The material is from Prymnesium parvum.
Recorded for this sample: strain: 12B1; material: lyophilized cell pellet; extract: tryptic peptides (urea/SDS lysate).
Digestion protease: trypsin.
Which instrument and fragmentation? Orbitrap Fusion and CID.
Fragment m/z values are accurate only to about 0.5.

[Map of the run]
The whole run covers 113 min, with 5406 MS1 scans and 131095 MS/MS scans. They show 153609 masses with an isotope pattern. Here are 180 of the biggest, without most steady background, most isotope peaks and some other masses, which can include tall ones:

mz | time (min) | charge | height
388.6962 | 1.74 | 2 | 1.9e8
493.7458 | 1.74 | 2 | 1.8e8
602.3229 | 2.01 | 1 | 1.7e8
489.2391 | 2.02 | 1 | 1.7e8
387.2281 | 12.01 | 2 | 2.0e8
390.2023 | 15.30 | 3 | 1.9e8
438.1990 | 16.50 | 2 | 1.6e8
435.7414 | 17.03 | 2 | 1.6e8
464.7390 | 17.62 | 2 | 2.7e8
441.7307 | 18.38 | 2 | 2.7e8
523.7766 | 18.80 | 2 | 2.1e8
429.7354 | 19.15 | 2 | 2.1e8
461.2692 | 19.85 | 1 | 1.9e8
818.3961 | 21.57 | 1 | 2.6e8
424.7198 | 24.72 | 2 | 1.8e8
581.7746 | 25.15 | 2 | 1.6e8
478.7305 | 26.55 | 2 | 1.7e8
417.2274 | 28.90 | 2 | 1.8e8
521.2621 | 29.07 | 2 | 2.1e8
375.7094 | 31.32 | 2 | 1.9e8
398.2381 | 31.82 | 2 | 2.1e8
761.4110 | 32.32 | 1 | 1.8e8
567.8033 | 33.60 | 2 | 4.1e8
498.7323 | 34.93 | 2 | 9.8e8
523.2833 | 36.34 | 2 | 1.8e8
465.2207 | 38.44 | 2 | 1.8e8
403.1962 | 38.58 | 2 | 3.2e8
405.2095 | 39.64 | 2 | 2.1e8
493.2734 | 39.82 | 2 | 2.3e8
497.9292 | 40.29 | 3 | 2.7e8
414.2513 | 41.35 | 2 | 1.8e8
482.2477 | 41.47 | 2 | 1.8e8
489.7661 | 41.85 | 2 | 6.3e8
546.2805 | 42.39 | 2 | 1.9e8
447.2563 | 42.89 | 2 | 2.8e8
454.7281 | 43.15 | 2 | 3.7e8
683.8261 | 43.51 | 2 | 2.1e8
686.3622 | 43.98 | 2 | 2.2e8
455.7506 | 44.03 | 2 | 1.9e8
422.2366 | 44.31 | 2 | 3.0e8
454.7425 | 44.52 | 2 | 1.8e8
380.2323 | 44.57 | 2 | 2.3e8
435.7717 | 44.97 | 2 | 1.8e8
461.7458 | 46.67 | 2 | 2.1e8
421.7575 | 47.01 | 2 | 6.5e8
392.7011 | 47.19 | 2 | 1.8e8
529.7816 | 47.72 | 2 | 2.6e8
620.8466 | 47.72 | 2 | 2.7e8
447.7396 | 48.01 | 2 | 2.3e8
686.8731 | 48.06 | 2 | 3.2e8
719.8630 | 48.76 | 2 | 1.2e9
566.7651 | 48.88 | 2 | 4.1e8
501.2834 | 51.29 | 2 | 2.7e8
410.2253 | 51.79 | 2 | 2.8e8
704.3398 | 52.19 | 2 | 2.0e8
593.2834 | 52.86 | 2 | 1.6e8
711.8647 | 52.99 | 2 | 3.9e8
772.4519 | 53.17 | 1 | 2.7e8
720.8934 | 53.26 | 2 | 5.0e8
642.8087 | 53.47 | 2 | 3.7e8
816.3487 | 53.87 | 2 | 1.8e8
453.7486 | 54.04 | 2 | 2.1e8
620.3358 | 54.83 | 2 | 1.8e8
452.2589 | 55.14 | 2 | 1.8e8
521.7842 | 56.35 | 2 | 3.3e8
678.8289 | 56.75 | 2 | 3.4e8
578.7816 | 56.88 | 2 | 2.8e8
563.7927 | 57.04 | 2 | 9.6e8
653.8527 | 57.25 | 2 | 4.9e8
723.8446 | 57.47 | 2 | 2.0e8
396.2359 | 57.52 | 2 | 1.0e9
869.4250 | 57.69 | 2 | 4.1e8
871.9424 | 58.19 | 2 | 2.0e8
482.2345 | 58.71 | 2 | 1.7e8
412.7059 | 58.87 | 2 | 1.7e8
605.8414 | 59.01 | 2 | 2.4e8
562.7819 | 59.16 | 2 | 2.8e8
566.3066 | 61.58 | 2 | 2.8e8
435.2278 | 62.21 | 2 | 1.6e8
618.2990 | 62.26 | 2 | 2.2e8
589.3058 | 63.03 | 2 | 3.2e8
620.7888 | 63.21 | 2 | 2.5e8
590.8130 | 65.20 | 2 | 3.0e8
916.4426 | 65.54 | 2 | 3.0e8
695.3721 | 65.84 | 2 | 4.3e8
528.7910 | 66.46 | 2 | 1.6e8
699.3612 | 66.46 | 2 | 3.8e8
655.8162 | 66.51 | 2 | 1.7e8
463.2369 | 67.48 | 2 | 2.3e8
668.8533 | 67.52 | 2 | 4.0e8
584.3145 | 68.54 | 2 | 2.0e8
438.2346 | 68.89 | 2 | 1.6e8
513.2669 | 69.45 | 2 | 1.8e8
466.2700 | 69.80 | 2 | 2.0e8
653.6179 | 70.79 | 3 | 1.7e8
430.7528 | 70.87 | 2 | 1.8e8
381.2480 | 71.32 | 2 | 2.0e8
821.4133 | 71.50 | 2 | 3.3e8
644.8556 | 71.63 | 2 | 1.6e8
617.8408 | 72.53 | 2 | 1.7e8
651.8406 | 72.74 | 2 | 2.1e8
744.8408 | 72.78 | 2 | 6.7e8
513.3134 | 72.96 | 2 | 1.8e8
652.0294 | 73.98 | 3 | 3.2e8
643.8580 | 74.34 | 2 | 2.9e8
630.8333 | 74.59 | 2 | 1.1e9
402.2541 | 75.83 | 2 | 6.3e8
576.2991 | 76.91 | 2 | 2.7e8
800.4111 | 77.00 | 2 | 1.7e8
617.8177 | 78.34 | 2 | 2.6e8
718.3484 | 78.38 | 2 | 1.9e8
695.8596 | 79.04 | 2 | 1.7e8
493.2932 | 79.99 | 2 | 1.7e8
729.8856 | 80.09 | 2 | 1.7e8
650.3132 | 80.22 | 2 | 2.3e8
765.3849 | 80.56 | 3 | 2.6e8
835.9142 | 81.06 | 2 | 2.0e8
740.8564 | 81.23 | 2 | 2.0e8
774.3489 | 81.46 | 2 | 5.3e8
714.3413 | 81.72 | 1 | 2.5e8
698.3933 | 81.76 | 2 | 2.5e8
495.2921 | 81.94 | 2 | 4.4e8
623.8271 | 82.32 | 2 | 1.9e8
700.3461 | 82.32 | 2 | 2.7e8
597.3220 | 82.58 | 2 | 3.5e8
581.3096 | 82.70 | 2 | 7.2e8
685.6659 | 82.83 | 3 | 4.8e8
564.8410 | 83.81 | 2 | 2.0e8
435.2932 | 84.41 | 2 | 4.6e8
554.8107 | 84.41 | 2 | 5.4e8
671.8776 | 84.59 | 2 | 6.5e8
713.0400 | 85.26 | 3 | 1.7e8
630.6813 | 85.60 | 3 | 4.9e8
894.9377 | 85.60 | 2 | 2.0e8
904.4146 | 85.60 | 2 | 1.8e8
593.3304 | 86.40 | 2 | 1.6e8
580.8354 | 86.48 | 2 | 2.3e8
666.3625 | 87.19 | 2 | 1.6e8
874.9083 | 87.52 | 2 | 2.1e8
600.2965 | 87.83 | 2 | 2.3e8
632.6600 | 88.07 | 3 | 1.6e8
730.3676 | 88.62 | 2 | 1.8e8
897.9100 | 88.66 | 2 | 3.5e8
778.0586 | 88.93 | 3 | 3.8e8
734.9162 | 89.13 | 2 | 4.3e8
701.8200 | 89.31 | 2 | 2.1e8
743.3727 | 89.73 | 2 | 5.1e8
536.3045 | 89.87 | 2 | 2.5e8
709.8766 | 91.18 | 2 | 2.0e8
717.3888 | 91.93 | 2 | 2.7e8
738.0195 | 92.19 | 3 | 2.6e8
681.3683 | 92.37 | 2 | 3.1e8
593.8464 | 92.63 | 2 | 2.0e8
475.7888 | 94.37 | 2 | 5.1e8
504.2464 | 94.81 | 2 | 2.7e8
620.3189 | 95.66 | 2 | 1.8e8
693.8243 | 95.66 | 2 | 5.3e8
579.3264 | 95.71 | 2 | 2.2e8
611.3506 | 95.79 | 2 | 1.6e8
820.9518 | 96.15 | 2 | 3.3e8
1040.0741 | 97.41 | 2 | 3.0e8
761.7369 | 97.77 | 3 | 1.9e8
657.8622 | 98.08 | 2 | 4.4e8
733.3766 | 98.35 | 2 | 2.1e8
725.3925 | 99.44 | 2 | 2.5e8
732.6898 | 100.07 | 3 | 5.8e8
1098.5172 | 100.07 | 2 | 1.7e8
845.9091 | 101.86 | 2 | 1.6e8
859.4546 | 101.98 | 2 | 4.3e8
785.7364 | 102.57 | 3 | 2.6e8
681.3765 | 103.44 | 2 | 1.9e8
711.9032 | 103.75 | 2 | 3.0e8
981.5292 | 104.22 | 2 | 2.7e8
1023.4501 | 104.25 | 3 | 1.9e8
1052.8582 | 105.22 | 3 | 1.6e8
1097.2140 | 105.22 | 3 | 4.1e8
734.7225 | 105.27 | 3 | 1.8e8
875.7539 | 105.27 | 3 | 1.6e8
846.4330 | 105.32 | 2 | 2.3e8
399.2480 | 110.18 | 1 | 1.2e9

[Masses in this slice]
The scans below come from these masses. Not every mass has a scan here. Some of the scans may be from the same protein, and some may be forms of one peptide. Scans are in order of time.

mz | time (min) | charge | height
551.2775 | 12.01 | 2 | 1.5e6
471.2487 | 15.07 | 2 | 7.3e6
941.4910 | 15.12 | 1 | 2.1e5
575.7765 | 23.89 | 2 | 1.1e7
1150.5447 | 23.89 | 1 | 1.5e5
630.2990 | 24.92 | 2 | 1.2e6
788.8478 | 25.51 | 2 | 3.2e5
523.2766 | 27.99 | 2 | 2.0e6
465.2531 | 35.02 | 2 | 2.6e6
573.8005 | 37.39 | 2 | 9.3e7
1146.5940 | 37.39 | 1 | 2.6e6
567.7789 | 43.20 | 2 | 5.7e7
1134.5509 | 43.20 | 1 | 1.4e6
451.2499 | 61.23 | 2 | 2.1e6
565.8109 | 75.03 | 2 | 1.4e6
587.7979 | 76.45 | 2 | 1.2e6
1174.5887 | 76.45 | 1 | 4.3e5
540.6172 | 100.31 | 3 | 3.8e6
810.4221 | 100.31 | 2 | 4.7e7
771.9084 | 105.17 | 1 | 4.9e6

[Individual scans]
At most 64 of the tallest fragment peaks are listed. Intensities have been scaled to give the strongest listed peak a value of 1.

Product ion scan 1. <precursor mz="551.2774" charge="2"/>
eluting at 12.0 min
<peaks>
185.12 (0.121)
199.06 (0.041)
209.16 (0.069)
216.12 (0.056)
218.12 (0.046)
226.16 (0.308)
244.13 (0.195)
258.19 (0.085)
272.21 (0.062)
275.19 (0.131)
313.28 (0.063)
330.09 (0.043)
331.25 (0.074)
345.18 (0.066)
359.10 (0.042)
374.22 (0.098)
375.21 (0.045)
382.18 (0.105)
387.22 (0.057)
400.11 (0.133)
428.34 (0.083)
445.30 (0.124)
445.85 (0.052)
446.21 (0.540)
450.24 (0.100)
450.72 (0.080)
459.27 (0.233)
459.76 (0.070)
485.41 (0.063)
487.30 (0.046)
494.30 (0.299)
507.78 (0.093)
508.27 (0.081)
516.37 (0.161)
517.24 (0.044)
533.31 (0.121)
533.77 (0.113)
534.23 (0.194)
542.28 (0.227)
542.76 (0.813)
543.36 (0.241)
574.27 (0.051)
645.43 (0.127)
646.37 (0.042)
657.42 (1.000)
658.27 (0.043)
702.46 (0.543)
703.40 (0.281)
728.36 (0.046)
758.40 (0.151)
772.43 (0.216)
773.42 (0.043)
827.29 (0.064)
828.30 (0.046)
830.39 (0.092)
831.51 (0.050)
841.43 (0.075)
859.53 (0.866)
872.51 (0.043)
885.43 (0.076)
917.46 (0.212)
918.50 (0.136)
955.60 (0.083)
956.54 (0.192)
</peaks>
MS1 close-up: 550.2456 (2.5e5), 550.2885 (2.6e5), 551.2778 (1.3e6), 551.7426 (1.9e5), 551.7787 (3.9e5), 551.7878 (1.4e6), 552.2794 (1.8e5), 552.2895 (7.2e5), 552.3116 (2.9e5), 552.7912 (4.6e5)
Peak labels: 275.19 = y(2) +QK, 374.22 = y(3) +V, 445.30 = y(4) +A, 516.37 = y(5) +A, 645.43 = y(6) +E, 702.46 = y(7) +G, 830.39 = y(8) +Q, 917.46 = y(9) +S, 459.27 = y(9)^2+, 507.78 = y(10)^2+ +P, 185.12 = b(2) +SP, 272.21 = b(3) +S, 400.11 = b(4) +Q, 657.42 = b(7) +GEA, 728.36 = b(8) +A, 827.29 = b(9) +V, 955.60 = b(10) +Q, 258.19 = y(2)-NH3, 428.34 = y(4)-NH3, 382.18 = b(4)-H2O, 244.13 = a(3), 542.76 = precursor-H2O^2+, 517.24 = y(5) 13C, 646.37 = y(6) 13C, 658.27 = b(7) 13C, 703.40 = y(7) 13C, 831.51 = y(8) 13C, 918.50 = y(9) 13C
Sequences that fit:
  SPSQGEAAVQK	99%

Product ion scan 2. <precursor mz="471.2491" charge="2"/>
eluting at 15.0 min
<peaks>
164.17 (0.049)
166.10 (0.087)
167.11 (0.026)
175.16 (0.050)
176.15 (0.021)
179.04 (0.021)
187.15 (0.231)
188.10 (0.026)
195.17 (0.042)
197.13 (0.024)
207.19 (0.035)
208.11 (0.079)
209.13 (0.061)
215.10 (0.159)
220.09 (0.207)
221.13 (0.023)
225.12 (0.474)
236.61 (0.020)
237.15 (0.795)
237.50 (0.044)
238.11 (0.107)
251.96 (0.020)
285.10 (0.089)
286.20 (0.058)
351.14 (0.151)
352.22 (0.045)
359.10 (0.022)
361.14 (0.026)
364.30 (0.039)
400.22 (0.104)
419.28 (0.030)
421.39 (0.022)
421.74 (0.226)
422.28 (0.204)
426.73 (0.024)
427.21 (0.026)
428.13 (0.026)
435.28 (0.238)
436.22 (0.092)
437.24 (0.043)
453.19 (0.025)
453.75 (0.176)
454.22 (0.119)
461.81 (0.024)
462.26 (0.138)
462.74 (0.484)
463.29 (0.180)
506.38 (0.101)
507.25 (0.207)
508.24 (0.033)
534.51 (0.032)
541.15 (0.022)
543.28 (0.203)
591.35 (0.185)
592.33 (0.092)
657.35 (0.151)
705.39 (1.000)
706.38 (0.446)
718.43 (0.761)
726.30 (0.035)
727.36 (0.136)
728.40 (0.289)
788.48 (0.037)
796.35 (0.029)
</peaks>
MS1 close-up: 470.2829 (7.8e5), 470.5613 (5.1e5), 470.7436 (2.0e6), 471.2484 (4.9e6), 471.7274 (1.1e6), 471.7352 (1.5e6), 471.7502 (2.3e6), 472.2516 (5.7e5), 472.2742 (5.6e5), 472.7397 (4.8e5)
Peak labels: 175.16 = y(1) +R, 435.28 = y(3) +PY, 591.35 = y(5) +GV, 705.39 = y(6) +N, 421.74 = y(7)^2+ +H, 237.15 = b(2) +VH, 351.14 = b(3) +N, 507.25 = b(5) +GV, 462.74 = precursor-H2O^2+, 352.22 = b(3) 13C, 436.22 = y(3) 13C, 508.24 = b(5) 13C, 592.33 = y(5) 13C, 706.38 = y(6) 13C
Sequences that fit:
  VHNGVPYR	99%

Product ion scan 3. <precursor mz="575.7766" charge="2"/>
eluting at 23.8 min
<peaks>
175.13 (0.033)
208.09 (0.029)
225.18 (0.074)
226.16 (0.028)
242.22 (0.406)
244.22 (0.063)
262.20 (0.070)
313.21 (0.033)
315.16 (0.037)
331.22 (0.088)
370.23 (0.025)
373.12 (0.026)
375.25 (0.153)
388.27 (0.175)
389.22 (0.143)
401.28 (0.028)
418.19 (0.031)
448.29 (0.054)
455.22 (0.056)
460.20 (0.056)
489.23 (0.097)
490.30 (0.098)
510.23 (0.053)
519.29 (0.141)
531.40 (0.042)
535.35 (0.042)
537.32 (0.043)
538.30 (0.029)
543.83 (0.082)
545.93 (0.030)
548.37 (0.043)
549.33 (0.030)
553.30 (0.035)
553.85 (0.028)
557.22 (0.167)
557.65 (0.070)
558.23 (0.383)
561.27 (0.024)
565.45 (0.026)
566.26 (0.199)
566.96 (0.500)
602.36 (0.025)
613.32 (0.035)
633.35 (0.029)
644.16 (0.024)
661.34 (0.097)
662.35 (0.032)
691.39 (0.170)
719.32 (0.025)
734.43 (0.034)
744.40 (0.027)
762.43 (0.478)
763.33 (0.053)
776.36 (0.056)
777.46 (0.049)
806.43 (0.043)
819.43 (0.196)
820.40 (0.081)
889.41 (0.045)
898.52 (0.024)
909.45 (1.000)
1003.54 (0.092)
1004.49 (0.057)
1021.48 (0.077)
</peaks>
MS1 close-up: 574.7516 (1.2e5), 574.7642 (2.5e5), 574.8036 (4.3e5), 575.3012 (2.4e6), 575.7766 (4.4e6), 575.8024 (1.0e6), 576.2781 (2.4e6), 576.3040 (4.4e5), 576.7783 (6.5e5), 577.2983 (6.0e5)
Peak labels: 175.13 = y(1) +R, 262.20 = y(2) +S, 375.25 = y(3) +L, 490.30 = y(4) +D, 691.39 = y(6) +NS, 762.43 = y(7) +A, 909.45 = y(8) +M[Oxidation], 455.22 = y(8)^2+, 519.29 = y(9)^2+ +Q, 242.22 = b(2) +LQ, 389.22 = b(3) +M[Oxidation], 460.20 = b(4) +A, 661.34 = b(6) +NS, 776.36 = b(7) +D, 889.41 = b(8) +L, 244.22 = y(2)-H2O, 744.40 = y(7)-H2O, 225.18 = b(2)-NH3, 557.22 = b(5)-NH3, 633.35 = a(6), 566.96 = precursor-H2O^2+, 662.35 = b(6) 13C, 763.33 = y(7) 13C
Sequences that fit:
  LQM[Oxidation]ANSDLSR	99%

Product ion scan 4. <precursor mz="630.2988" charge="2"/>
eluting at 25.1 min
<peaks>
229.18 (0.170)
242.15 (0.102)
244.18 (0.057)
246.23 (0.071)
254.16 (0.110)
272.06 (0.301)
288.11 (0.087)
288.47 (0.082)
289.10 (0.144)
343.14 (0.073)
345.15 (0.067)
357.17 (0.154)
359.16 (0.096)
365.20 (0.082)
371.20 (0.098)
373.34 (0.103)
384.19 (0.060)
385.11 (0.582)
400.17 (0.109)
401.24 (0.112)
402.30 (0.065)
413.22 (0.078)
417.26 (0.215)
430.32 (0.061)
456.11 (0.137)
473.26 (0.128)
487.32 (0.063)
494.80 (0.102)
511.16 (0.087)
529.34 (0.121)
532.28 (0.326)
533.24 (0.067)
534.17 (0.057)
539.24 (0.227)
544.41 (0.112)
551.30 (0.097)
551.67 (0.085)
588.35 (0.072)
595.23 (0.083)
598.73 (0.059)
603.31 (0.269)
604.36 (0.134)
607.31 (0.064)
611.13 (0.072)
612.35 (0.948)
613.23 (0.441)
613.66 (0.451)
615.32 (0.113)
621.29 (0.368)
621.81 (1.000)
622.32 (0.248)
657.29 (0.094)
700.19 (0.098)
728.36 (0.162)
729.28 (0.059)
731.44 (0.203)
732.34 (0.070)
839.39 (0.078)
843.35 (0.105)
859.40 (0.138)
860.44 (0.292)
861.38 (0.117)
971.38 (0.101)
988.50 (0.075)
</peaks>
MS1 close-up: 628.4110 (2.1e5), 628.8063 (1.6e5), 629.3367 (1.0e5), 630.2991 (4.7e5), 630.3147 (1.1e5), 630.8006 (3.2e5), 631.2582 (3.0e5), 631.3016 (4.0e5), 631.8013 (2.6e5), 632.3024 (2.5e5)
Peak labels: 289.10 = y(2) +NR, 417.26 = y(4) +GA, 532.28 = y(5) +D, 603.31 = y(6) +A, 731.44 = y(7) +Q, 860.44 = y(8) +E, 988.50 = y(9) +Q, 494.80 = y(9)^2+, 551.30 = y(10)^2+ +L, 272.06 = b(3) +ASL, 400.17 = b(4) +Q, 529.34 = b(5) +E, 657.29 = b(6) +Q, 728.36 = b(7) +A, 971.38 = b(10) +DGA, 343.14 = y(3)-NH3, 254.16 = b(3)-H2O, 244.18 = a(3), 843.35 = b(8) or y(8)-NH3, 621.29 = precursor-H2O^2+, 533.24 = y(5) 13C, 604.36 = y(6) 13C, 729.28 = b(7) 13C, 732.34 = y(7) 13C, 861.38 = y(8) 13C
Sequences that fit:
  ASLQEQADGANR	99%

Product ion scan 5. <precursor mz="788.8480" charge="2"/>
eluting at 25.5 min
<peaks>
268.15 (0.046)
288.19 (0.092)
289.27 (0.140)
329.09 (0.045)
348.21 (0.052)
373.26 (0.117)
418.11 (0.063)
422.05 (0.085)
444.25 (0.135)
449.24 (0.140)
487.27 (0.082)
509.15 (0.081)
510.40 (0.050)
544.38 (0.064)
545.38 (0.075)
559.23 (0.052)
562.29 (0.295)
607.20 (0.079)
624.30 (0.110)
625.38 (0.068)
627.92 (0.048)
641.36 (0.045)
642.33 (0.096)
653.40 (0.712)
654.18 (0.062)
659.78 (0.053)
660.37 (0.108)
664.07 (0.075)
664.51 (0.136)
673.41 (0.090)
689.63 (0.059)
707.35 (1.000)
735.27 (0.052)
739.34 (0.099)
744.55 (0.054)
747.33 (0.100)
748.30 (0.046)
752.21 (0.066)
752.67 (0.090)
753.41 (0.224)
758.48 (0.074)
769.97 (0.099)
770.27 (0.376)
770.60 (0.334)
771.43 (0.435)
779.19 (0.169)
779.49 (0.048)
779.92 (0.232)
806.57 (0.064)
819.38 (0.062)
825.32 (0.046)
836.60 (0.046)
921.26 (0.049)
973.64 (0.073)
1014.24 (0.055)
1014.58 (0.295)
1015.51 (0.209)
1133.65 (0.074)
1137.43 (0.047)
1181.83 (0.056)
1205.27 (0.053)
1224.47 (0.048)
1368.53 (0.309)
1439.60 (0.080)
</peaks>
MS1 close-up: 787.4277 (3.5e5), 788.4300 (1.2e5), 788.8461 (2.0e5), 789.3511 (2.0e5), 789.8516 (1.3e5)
Peak labels: 373.26 = y(3) +PTR, 444.25 = y(4) +A, 607.20 = y(5) +Y, 664.51 = y(6) +G, 735.27 = y(7) +A, 806.57 = y(8) +A, 1137.43 = y(11) +SED, 1224.47 = y(12) +S, 1368.53 = y(14) +GS, 1439.60 = y(15) +A, 771.43 = b(8), 1133.65 = b(12), 509.15 = b(6)-H2O, 753.41 = b(8)-H2O, 422.05 = b(5)-H2O or b(9)^2+, 779.92 = precursor-H2O^2+
Sequences that fit:
  HAGSSSEDAAGYAPTR	99%

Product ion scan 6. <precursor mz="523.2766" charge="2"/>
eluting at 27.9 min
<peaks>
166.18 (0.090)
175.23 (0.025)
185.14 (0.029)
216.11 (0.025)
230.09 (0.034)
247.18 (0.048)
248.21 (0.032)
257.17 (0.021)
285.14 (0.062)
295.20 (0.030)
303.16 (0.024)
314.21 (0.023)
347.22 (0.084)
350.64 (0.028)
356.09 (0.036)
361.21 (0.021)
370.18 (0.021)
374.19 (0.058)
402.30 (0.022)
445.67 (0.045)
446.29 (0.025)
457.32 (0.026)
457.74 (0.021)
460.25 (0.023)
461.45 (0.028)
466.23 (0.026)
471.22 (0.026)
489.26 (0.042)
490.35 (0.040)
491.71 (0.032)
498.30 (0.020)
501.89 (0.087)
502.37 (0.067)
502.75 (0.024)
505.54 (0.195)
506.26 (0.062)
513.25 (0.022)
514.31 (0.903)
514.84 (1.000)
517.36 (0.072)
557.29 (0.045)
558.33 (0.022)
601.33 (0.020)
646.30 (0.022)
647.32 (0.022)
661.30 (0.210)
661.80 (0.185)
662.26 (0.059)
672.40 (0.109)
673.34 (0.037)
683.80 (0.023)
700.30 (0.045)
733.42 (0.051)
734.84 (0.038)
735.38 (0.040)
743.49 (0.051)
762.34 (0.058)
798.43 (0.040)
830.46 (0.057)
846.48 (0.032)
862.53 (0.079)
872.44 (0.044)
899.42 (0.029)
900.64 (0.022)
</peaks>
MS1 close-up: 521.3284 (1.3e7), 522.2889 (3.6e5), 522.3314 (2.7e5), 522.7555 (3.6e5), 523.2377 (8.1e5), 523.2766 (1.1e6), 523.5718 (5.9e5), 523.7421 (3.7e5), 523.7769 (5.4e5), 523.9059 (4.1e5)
Peak labels: 361.21 = y(3) +LTK, 460.25 = y(4) +V, 557.29 = y(5) +P, 672.40 = y(6) +D, 743.49 = y(7) +A, 830.46 = y(8) +S, 216.11 = b(3) +GGT, 303.16 = b(4) +S, 374.19 = b(5) +A, 489.26 = b(6) +D, 798.43 = b(9) +PVL, 899.42 = b(10) +T, 285.14 = b(4)-H2O, 356.09 = b(5)-H2O, 471.22 = b(6)-H2O, 514.31 = precursor-H2O^2+, 673.34 = y(6) 13C
Sequences that fit:
  GGTSADPVLTK	99%

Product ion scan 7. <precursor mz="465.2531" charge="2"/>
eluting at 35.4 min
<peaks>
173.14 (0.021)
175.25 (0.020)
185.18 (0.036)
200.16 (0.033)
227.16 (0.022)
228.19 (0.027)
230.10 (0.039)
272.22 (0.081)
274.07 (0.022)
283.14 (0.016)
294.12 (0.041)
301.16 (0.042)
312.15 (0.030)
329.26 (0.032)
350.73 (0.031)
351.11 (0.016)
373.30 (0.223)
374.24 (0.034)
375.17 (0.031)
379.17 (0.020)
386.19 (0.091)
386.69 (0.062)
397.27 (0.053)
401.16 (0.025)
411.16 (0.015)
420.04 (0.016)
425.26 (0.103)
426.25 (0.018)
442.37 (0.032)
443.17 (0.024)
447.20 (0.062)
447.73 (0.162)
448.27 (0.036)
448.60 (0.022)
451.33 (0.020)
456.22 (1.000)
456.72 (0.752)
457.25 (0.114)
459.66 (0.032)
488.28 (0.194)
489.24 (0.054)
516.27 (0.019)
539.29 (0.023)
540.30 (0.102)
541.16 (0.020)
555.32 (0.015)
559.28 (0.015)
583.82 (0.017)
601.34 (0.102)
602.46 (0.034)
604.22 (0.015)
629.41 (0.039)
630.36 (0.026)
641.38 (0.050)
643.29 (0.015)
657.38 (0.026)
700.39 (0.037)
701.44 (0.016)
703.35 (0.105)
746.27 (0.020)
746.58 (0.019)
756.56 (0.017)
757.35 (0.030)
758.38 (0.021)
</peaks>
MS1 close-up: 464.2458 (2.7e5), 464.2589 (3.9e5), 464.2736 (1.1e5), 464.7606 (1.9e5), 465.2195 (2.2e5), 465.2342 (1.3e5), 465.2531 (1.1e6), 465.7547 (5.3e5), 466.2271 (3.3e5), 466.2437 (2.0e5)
Peak labels: 272.22 = y(2) +PR, 373.30 = y(3) +T, 488.28 = y(4) +D, 601.34 = y(5) +L, 700.39 = y(6) +V, 350.73 = y(6)^2+, 230.10 = b(2) +QT, 329.26 = b(3) +V, 442.37 = b(4) +L, 312.15 = b(3)-NH3, 425.26 = b(4)-NH3, 539.29 = b(5)-H2O, 540.30 = b(5)-NH3, 641.38 = b(6)-NH3, 456.22 = precursor-H2O^2+, 374.24 = y(3) 13C, 426.25 = b(4)-NH3 13C, 489.24 = y(4) 13C, 541.16 = b(5)-NH3 13C, 602.46 = y(5) 13C, 701.44 = y(6) 13C
Sequences that fit:
  QTVLDTPR	99%

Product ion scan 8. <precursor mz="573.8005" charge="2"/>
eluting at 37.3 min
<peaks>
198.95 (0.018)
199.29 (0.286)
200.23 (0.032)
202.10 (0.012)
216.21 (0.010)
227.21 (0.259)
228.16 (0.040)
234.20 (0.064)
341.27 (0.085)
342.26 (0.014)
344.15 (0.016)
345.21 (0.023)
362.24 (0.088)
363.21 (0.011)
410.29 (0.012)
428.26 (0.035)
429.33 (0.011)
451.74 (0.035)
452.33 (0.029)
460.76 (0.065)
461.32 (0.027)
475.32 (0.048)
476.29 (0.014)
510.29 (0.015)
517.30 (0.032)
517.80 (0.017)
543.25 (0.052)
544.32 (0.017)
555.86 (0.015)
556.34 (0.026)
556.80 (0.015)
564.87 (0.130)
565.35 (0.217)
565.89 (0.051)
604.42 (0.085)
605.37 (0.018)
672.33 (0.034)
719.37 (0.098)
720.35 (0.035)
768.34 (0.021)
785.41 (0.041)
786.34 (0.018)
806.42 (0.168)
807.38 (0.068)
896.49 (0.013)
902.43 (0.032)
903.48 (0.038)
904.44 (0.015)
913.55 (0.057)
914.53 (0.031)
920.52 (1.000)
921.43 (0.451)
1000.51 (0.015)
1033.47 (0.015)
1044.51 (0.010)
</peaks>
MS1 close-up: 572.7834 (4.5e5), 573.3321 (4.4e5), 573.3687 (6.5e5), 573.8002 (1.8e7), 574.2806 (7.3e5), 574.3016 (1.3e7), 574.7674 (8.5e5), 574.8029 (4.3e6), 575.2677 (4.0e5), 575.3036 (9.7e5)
Peak labels: 234.20 = y(2) +SK, 362.24 = y(3) +Q, 475.32 = y(4) +I, 604.42 = y(5) +E, 719.37 = y(6) +D, 806.42 = y(7) +S, 920.52 = y(8) +N, 460.76 = y(8)^2+, 517.30 = y(9)^2+ +I, 227.21 = b(2) +LI, 341.27 = b(3) +N, 428.26 = b(4) +S, 543.25 = b(5) +D, 672.33 = b(6) +E, 785.41 = b(7) +I, 913.55 = b(8) +Q, 1000.51 = b(9) +S, 345.21 = y(3)-NH3, 902.43 = y(8)-H2O, 903.48 = y(8)-NH3, 451.74 = y(8)-H2O^2+, 768.34 = b(7)-NH3, 199.29 = a(2), 564.87 = precursor-H2O^2+, 363.21 = y(3) 13C, 429.33 = b(4) 13C, 476.29 = y(4) 13C, 544.32 = b(5) 13C, 605.37 = y(5) 13C, 720.35 = y(6) 13C, 786.34 = b(7) 13C, 807.38 = y(7) 13C, 904.44 = y(8)-NH3 13C, 914.53 = b(8) 13C, 921.43 = y(8) 13C
Sequences that fit:
  LINSDEIQSK	99%

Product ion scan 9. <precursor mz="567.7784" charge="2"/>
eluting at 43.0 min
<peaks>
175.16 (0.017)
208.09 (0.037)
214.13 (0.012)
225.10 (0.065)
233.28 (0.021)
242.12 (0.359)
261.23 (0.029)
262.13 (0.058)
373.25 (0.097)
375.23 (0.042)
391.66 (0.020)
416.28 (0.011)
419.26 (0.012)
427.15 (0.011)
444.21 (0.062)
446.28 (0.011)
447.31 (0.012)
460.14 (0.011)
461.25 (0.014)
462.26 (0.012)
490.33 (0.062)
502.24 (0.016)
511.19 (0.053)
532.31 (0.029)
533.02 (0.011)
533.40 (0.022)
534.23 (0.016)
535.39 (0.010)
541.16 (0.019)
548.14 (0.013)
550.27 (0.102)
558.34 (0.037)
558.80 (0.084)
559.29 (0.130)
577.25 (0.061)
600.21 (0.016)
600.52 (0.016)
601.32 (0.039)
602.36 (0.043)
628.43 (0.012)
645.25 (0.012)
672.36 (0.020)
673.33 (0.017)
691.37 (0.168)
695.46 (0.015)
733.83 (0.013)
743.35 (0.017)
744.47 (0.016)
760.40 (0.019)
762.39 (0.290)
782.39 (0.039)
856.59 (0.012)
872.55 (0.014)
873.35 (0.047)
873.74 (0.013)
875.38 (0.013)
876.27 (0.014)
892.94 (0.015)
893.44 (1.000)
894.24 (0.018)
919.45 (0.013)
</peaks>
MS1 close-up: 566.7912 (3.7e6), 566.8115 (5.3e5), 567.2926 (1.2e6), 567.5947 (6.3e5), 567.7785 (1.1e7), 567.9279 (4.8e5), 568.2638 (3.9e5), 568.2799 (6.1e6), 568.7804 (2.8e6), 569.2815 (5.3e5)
Relative to scan 3, this peptide measures about 16.00 Da lighter. The peaks in common include that scan's b(2), y(2), y(3), y(4), y(6) and y(7). Shifted by that mass, divided by the ion's charge: scan 3's b(3) to 373.25, b(4) to 444.21, b(8) to 873.35, y(8) to 893.44, y(9)^2+ to 511.19.
Peak labels: 262.13 = y(2) +SR, 375.23 = y(3) +L, 490.33 = y(4) +D, 577.25 = y(5) +S, 691.37 = y(6) +N, 762.39 = y(7) +A, 893.44 = y(8) +M, 511.19 = y(9)^2+ +Q, 242.12 = b(2) +LQ, 373.25 = b(3) +M, 444.21 = b(4) +A, 558.34 = b(5) +N, 873.35 = b(8) +SDL, 225.10 = b(2)-NH3, 558.80 = precursor-H2O^2+
Sequences that fit:
  LQMANSDLSR	99%

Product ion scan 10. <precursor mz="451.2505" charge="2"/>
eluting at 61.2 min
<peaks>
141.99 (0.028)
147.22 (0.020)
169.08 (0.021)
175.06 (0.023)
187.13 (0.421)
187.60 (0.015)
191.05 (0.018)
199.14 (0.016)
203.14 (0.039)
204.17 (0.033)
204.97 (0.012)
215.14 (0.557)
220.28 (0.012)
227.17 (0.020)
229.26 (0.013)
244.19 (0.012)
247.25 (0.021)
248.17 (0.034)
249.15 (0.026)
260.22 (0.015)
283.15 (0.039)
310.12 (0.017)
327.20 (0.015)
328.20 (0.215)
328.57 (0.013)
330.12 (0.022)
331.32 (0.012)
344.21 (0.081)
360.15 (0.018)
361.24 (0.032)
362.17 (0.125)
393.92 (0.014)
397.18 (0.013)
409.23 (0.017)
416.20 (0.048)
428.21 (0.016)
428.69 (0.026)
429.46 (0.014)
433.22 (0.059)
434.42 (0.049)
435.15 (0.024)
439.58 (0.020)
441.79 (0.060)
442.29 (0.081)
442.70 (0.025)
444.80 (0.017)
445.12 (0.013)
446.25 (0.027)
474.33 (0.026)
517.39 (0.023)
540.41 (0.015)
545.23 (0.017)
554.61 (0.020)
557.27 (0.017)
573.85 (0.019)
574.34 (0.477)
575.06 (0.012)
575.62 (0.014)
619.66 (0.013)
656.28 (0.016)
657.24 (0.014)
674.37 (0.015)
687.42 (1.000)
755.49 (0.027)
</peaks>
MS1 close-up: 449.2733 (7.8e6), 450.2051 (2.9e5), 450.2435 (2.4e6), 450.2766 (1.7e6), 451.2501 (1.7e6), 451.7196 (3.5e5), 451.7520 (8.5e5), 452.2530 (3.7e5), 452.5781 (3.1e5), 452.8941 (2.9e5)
Peak labels: 446.25 = y(4), 517.39 = y(5) +A, 574.34 = y(6) +G, 687.42 = y(7) +L, 344.21 = y(7)^2+, 215.14 = b(2) +DV, 328.20 = b(3) +L, 755.49 = b(8), 187.13 = a(2), 442.29 = precursor-H2O^2+
Sequences that fit:
  DVLGADALK	99%

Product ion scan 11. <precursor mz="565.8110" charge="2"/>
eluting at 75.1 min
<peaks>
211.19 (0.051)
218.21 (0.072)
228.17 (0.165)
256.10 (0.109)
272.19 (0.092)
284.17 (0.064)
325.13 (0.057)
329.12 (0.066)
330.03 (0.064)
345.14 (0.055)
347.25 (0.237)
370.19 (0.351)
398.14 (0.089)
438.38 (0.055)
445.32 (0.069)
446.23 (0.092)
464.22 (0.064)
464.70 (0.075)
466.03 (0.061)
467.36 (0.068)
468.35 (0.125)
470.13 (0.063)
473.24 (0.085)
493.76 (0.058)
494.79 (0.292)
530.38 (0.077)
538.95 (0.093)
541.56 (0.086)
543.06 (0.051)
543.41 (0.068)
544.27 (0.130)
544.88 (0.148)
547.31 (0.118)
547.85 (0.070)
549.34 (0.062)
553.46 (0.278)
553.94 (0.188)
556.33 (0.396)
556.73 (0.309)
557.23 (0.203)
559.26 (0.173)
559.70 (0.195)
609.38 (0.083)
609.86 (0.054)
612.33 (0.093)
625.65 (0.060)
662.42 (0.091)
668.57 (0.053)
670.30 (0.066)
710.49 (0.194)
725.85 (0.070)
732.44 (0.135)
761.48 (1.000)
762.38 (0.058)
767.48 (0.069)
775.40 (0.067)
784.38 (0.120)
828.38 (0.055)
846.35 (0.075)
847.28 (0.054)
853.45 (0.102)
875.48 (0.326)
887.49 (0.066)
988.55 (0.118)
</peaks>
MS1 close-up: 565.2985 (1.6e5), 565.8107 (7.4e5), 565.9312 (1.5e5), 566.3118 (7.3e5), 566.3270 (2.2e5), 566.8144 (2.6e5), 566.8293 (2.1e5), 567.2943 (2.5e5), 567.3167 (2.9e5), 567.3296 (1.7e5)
Peak labels: 218.21 = y(2) +AK, 347.25 = y(3) +E, 446.23 = y(4) +V, 761.48 = y(7) +PFA, 875.48 = y(8) +N, 438.38 = y(8)^2+, 988.55 = y(9) +L, 494.79 = y(9)^2+, 530.38 = y(10)^2+ +A, 256.10 = b(3) +AAL, 370.19 = b(4) +N, 467.36 = b(5) +P, 784.38 = b(8) +FAV, 329.12 = y(3)-H2O, 767.48 = b(8)-NH3, 228.17 = a(3), 556.33 = precursor-H2O^2+, 762.38 = y(7) 13C
Sequences that fit:
  AALNPFAVEAK	99%

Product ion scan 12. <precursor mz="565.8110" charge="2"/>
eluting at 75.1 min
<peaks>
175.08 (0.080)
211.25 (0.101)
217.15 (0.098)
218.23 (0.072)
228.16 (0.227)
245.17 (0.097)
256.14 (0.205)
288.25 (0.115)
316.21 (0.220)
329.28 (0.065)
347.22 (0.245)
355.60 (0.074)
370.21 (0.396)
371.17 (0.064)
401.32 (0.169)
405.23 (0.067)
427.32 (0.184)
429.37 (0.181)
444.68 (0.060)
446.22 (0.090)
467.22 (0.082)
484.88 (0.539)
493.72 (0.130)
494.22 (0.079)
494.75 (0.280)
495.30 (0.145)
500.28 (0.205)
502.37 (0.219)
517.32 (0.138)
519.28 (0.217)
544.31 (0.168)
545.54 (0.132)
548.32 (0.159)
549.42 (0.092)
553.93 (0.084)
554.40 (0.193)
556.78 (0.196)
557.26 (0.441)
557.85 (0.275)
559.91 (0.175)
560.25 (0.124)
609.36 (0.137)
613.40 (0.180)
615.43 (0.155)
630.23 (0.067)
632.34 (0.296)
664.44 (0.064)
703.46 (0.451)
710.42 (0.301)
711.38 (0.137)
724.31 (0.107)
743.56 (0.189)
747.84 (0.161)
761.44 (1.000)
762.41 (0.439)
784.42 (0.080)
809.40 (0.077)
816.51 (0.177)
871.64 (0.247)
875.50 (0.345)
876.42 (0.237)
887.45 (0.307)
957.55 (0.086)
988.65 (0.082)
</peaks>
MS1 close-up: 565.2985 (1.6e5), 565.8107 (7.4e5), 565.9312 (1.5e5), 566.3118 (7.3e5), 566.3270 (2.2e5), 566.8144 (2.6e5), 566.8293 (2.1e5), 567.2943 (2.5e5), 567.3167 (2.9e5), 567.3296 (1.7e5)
Same precursor as scan 11 and at about the same time. The peaks in common include that scan's b(5), b(8), y(3), y(4), y(7), y(8), y(9) and y(9)^2+.
Peak labels: 347.22 = y(3) +EAK, 446.22 = y(4) +V, 517.32 = y(5) +A, 664.44 = y(6) +F, 761.44 = y(7) +P, 875.50 = y(8) +N, 988.65 = y(9) +L, 494.75 = y(9)^2+, 256.14 = b(3) +AAL, 370.21 = b(4) +N, 467.22 = b(5) +P, 784.42 = b(8) +FAV, 329.28 = y(3)-H2O, 500.28 = y(5)-NH3, 228.16 = a(3), 557.26 = precursor-H2O^2+, 371.17 = b(4) 13C, 762.41 = y(7) 13C, 876.42 = y(8) 13C
Sequences that fit:
  AALNPFAVEAK	99%

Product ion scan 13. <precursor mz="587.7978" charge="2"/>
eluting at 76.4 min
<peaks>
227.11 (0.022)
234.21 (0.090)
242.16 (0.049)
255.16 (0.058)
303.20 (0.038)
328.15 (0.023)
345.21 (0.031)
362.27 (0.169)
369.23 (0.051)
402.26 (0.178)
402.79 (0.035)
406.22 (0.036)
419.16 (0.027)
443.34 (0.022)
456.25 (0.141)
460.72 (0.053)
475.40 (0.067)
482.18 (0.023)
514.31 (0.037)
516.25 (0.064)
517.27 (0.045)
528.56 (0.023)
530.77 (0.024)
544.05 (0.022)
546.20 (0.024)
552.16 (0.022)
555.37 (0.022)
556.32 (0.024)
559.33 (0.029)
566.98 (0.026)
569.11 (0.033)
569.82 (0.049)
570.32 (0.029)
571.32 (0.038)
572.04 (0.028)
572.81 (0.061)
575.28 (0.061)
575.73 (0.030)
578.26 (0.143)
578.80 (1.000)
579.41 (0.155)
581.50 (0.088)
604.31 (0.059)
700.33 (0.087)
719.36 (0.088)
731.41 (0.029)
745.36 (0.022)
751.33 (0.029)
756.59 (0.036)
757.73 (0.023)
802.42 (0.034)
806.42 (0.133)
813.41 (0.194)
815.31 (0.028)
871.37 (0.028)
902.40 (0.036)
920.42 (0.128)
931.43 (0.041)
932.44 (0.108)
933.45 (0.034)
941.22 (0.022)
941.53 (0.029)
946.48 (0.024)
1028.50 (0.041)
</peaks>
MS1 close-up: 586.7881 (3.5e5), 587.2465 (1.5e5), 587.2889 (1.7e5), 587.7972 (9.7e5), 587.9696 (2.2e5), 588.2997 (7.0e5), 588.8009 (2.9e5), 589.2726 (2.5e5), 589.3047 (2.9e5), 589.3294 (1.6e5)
Compared with scan 8, the neutral mass is about 27.99 Da heavier. The peaks in common include that scan's y(2), y(3), y(4), y(5), y(6), y(7) and y(8). Moved by the same mass: scan 8's b(2) to 255.16, b(3) to 369.23, b(4) to 456.25, b(5) to 571.32, b(6) to 700.33.
Peak labels: 234.21 = y(2) +SK, 362.27 = y(3) +Q, 475.40 = y(4) +I, 604.31 = y(5) +E, 719.36 = y(6) +D, 806.42 = y(7) +S, 920.42 = y(8) +N, 255.16 = b(2) +[Formyl]-LI, 369.23 = b(3) +N, 456.25 = b(4) +S, 571.32 = b(5) +D, 700.33 = b(6) +E, 813.41 = b(7) +I, 941.53 = b(8) +Q, 1028.50 = b(9) +S, 345.21 = y(3)-NH3, 902.40 = y(8)-H2O, 227.11 = a(2), 578.80 = precursor-H2O^2+
Sequences that fit:
  [Formyl]-LINSDEIQSK	90%

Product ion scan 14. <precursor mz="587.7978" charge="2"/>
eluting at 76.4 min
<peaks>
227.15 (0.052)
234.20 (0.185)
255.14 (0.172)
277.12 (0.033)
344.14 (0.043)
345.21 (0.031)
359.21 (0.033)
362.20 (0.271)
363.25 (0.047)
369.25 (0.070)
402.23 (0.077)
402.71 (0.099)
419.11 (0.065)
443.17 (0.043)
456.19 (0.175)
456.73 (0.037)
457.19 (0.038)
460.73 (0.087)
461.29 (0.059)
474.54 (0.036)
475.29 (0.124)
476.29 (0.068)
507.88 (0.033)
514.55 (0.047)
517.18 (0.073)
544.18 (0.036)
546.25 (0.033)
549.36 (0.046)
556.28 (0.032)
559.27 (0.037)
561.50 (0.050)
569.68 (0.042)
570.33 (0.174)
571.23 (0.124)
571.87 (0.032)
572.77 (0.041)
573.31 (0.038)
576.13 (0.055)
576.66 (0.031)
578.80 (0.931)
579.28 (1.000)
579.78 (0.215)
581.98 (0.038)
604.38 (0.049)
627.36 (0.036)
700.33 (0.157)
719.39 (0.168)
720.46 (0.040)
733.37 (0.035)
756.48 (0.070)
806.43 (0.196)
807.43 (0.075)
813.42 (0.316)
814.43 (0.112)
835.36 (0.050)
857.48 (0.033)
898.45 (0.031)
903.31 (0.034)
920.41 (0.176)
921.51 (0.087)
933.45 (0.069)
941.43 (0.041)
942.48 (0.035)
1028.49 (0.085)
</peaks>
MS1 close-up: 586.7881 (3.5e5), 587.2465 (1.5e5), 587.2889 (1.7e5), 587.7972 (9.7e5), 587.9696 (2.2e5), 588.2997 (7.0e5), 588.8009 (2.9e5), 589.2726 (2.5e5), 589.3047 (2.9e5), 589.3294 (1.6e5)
Same precursor as scan 13 and at about the same time. Shared peaks include scan 13's b(9), y(2), y(3), y(4), y(5), y(6), y(7) and y(8).
Peak labels: 234.20 = y(2) +SK, 362.20 = y(3) +Q, 475.29 = y(4) +I, 604.38 = y(5) +E, 719.39 = y(6) +D, 806.43 = y(7) +S, 920.41 = y(8) +N, 460.73 = y(8)^2+, 255.14 = b(2) +[Formyl]-LI, 369.25 = b(3) +N, 456.19 = b(4) +S, 700.33 = b(6) +DE, 813.42 = b(7) +I, 941.43 = b(8) +Q, 1028.49 = b(9) +S, 344.14 = y(3)-H2O, 227.15 = a(2), 579.28 = precursor-H2O^2+, 363.25 = y(3) 13C, 720.46 = y(6) 13C, 807.43 = y(7) 13C, 814.43 = b(7) 13C, 921.51 = y(8) 13C
Sequences that fit:
  [Formyl]-LINSDEIQSK	90%

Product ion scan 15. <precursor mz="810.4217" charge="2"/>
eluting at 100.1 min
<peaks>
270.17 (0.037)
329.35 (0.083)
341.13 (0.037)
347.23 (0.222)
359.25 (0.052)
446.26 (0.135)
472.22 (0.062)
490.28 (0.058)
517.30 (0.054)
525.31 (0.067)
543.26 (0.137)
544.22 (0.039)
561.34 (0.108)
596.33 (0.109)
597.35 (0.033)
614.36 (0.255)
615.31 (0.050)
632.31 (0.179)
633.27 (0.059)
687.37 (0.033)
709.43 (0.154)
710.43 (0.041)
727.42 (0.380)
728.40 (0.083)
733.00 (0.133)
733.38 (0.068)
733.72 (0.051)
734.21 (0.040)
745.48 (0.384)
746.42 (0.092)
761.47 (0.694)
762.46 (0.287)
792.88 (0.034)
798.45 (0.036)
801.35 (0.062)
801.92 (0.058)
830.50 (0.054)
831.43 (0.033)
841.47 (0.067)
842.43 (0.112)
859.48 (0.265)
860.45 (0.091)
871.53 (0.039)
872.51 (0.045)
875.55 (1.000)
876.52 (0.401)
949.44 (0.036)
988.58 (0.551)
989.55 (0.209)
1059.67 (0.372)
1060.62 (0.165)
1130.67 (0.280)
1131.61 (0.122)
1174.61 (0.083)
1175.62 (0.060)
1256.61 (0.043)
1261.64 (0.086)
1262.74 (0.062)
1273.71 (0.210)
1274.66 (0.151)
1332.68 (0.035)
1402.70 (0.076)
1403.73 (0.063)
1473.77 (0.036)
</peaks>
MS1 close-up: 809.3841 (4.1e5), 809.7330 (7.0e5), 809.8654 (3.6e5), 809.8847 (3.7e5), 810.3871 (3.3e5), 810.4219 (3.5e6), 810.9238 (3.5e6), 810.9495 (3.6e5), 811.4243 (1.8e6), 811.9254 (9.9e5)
Compared with scan 11, this peptide measures about 489.22 Da heavier. Shared peaks include scan 11's y(3), y(4), y(7), y(8) and y(9). Moved by the same mass: that scan's b(3) to 745.48 (b(8) here), b(4) to 859.48 (b(9) here), b(8) to 1273.71 (b(13) here).
Peak labels: 347.23 = y(3) +EAK, 446.26 = y(4) +V, 517.30 = y(5) +A, 761.47 = y(7) +PF, 875.55 = y(8) +N, 988.58 = y(9) +L, 1059.67 = y(10) +A, 1130.67 = y(11) +A, 1261.64 = y(12) +M, 1332.68 = y(13) +A, 359.25 = b(4), 490.28 = b(5) +M, 561.34 = b(6) +A, 632.31 = b(7) +A, 745.48 = b(8) +L, 859.48 = b(9) +N, 1174.61 = b(12) +PFA, 1273.71 = b(13) +V, 1402.70 = b(14) +E, 1473.77 = b(15) +A, 270.17 = b(3)-H2O, 341.13 = b(4)-H2O, 472.22 = b(5)-H2O, 543.26 = b(6)-H2O, 614.36 = b(7)-H2O, 727.42 = b(8)-H2O, 841.47 = b(9)-H2O, 842.43 = b(9)-NH3, 1256.61 = b(13)-NH3, 544.22 = b(6)-H2O 13C, 633.27 = b(7) 13C, 728.40 = b(8)-H2O 13C, 746.42 = b(8) 13C, 762.46 = y(7) 13C, 860.45 = b(9) 13C, 876.52 = y(8) 13C, 989.55 = y(9) 13C, 1060.62 = y(10) 13C, 1131.61 = y(11) 13C, 1175.62 = b(12) 13C, 1262.74 = y(12) 13C, 1274.66 = b(13) 13C, 1403.73 = b(14) 13C
Sequences that fit:
  STVAMAALNPFAVEAK	99%

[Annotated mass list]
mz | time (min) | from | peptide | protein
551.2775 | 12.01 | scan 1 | SPSQGEAAVQK | Protochlorophyllide reductase (A0AB34J667)
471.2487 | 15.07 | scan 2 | VHNGVPYR | Large ribosomal subunit protein uL4 C-terminal domain-containing protein (A0AB34IED7)
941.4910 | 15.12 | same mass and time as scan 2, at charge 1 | VHNGVPYR | Large ribosomal subunit protein uL4 C-terminal domain-containing protein (A0AB34IED7)
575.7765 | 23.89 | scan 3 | LQM[Oxidation]ANSDLSR | Large ribosomal subunit protein uL4 C-terminal domain-containing protein (A0AB34IED7)
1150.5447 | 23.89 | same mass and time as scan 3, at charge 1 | LQM[Oxidation]ANSDLSR | Large ribosomal subunit protein uL4 C-terminal domain-containing protein (A0AB34IED7)
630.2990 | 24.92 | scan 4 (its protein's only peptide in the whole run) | ASLQEQADGANR | SAM-dependent MTase RsmB/NOP-type domain-containing protein (A0AB34JZP9) (rests on one peptide)
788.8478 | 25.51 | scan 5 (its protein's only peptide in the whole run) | HAGSSSEDAAGYAPTR | Uncharacterized protein (A0AB34JBW2) (rests on one peptide)
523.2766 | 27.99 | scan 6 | GGTSADPVLTK | PH domain-containing protein (A0AB34IIZ9)
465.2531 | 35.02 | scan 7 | QTVLDTPR | PH domain-containing protein (A0AB34IIZ9)
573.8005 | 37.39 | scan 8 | LINSDEIQSK | Large ribosomal subunit protein uL4 C-terminal domain-containing protein (A0AB34IED7)
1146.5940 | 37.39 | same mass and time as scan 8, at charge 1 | LINSDEIQSK | Large ribosomal subunit protein uL4 C-terminal domain-containing protein (A0AB34IED7)
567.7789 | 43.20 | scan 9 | LQMANSDLSR | Large ribosomal subunit protein uL4 C-terminal domain-containing protein (A0AB34IED7)
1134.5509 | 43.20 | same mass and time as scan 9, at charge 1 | LQMANSDLSR | Large ribosomal subunit protein uL4 C-terminal domain-containing protein (A0AB34IED7)
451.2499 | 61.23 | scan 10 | DVLGADALK | PH domain-containing protein (A0AB34IIZ9)
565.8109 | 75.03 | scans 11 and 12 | AALNPFAVEAK | Large ribosomal subunit protein uL4 C-terminal domain-containing protein (A0AB34IED7)
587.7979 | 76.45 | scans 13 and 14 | [Formyl]-LINSDEIQSK | Large ribosomal subunit protein uL4 C-terminal domain-containing protein (A0AB34IED7)
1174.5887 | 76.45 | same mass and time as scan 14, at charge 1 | [Formyl]-LINSDEIQSK | Large ribosomal subunit protein uL4 C-terminal domain-containing protein (A0AB34IED7)
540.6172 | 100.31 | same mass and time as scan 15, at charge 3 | STVAMAALNPFAVEAK | Large ribosomal subunit protein uL4 C-terminal domain-containing protein (A0AB34IED7)
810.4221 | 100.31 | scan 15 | STVAMAALNPFAVEAK | Large ribosomal subunit protein uL4 C-terminal domain-containing protein (A0AB34IED7)
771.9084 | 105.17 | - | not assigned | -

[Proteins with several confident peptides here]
- Scans 2, 3, 8, 9, 11, 12, 13, 14 and 15: 5 peptides of Large ribosomal subunit protein uL4 C-terminal domain-containing protein (AB1Y20_014226, A0AB34IED7). These scans cover residues 272-279, 283-302 and 322-337 of its 378 residues.
- Scans 6, 7 and 10: 3 peptides of PH domain-containing protein (AB1Y20_013405, A0AB34IIZ9). These scans cover residues 8-18, 190-197 and 308-316 of its 326 residues.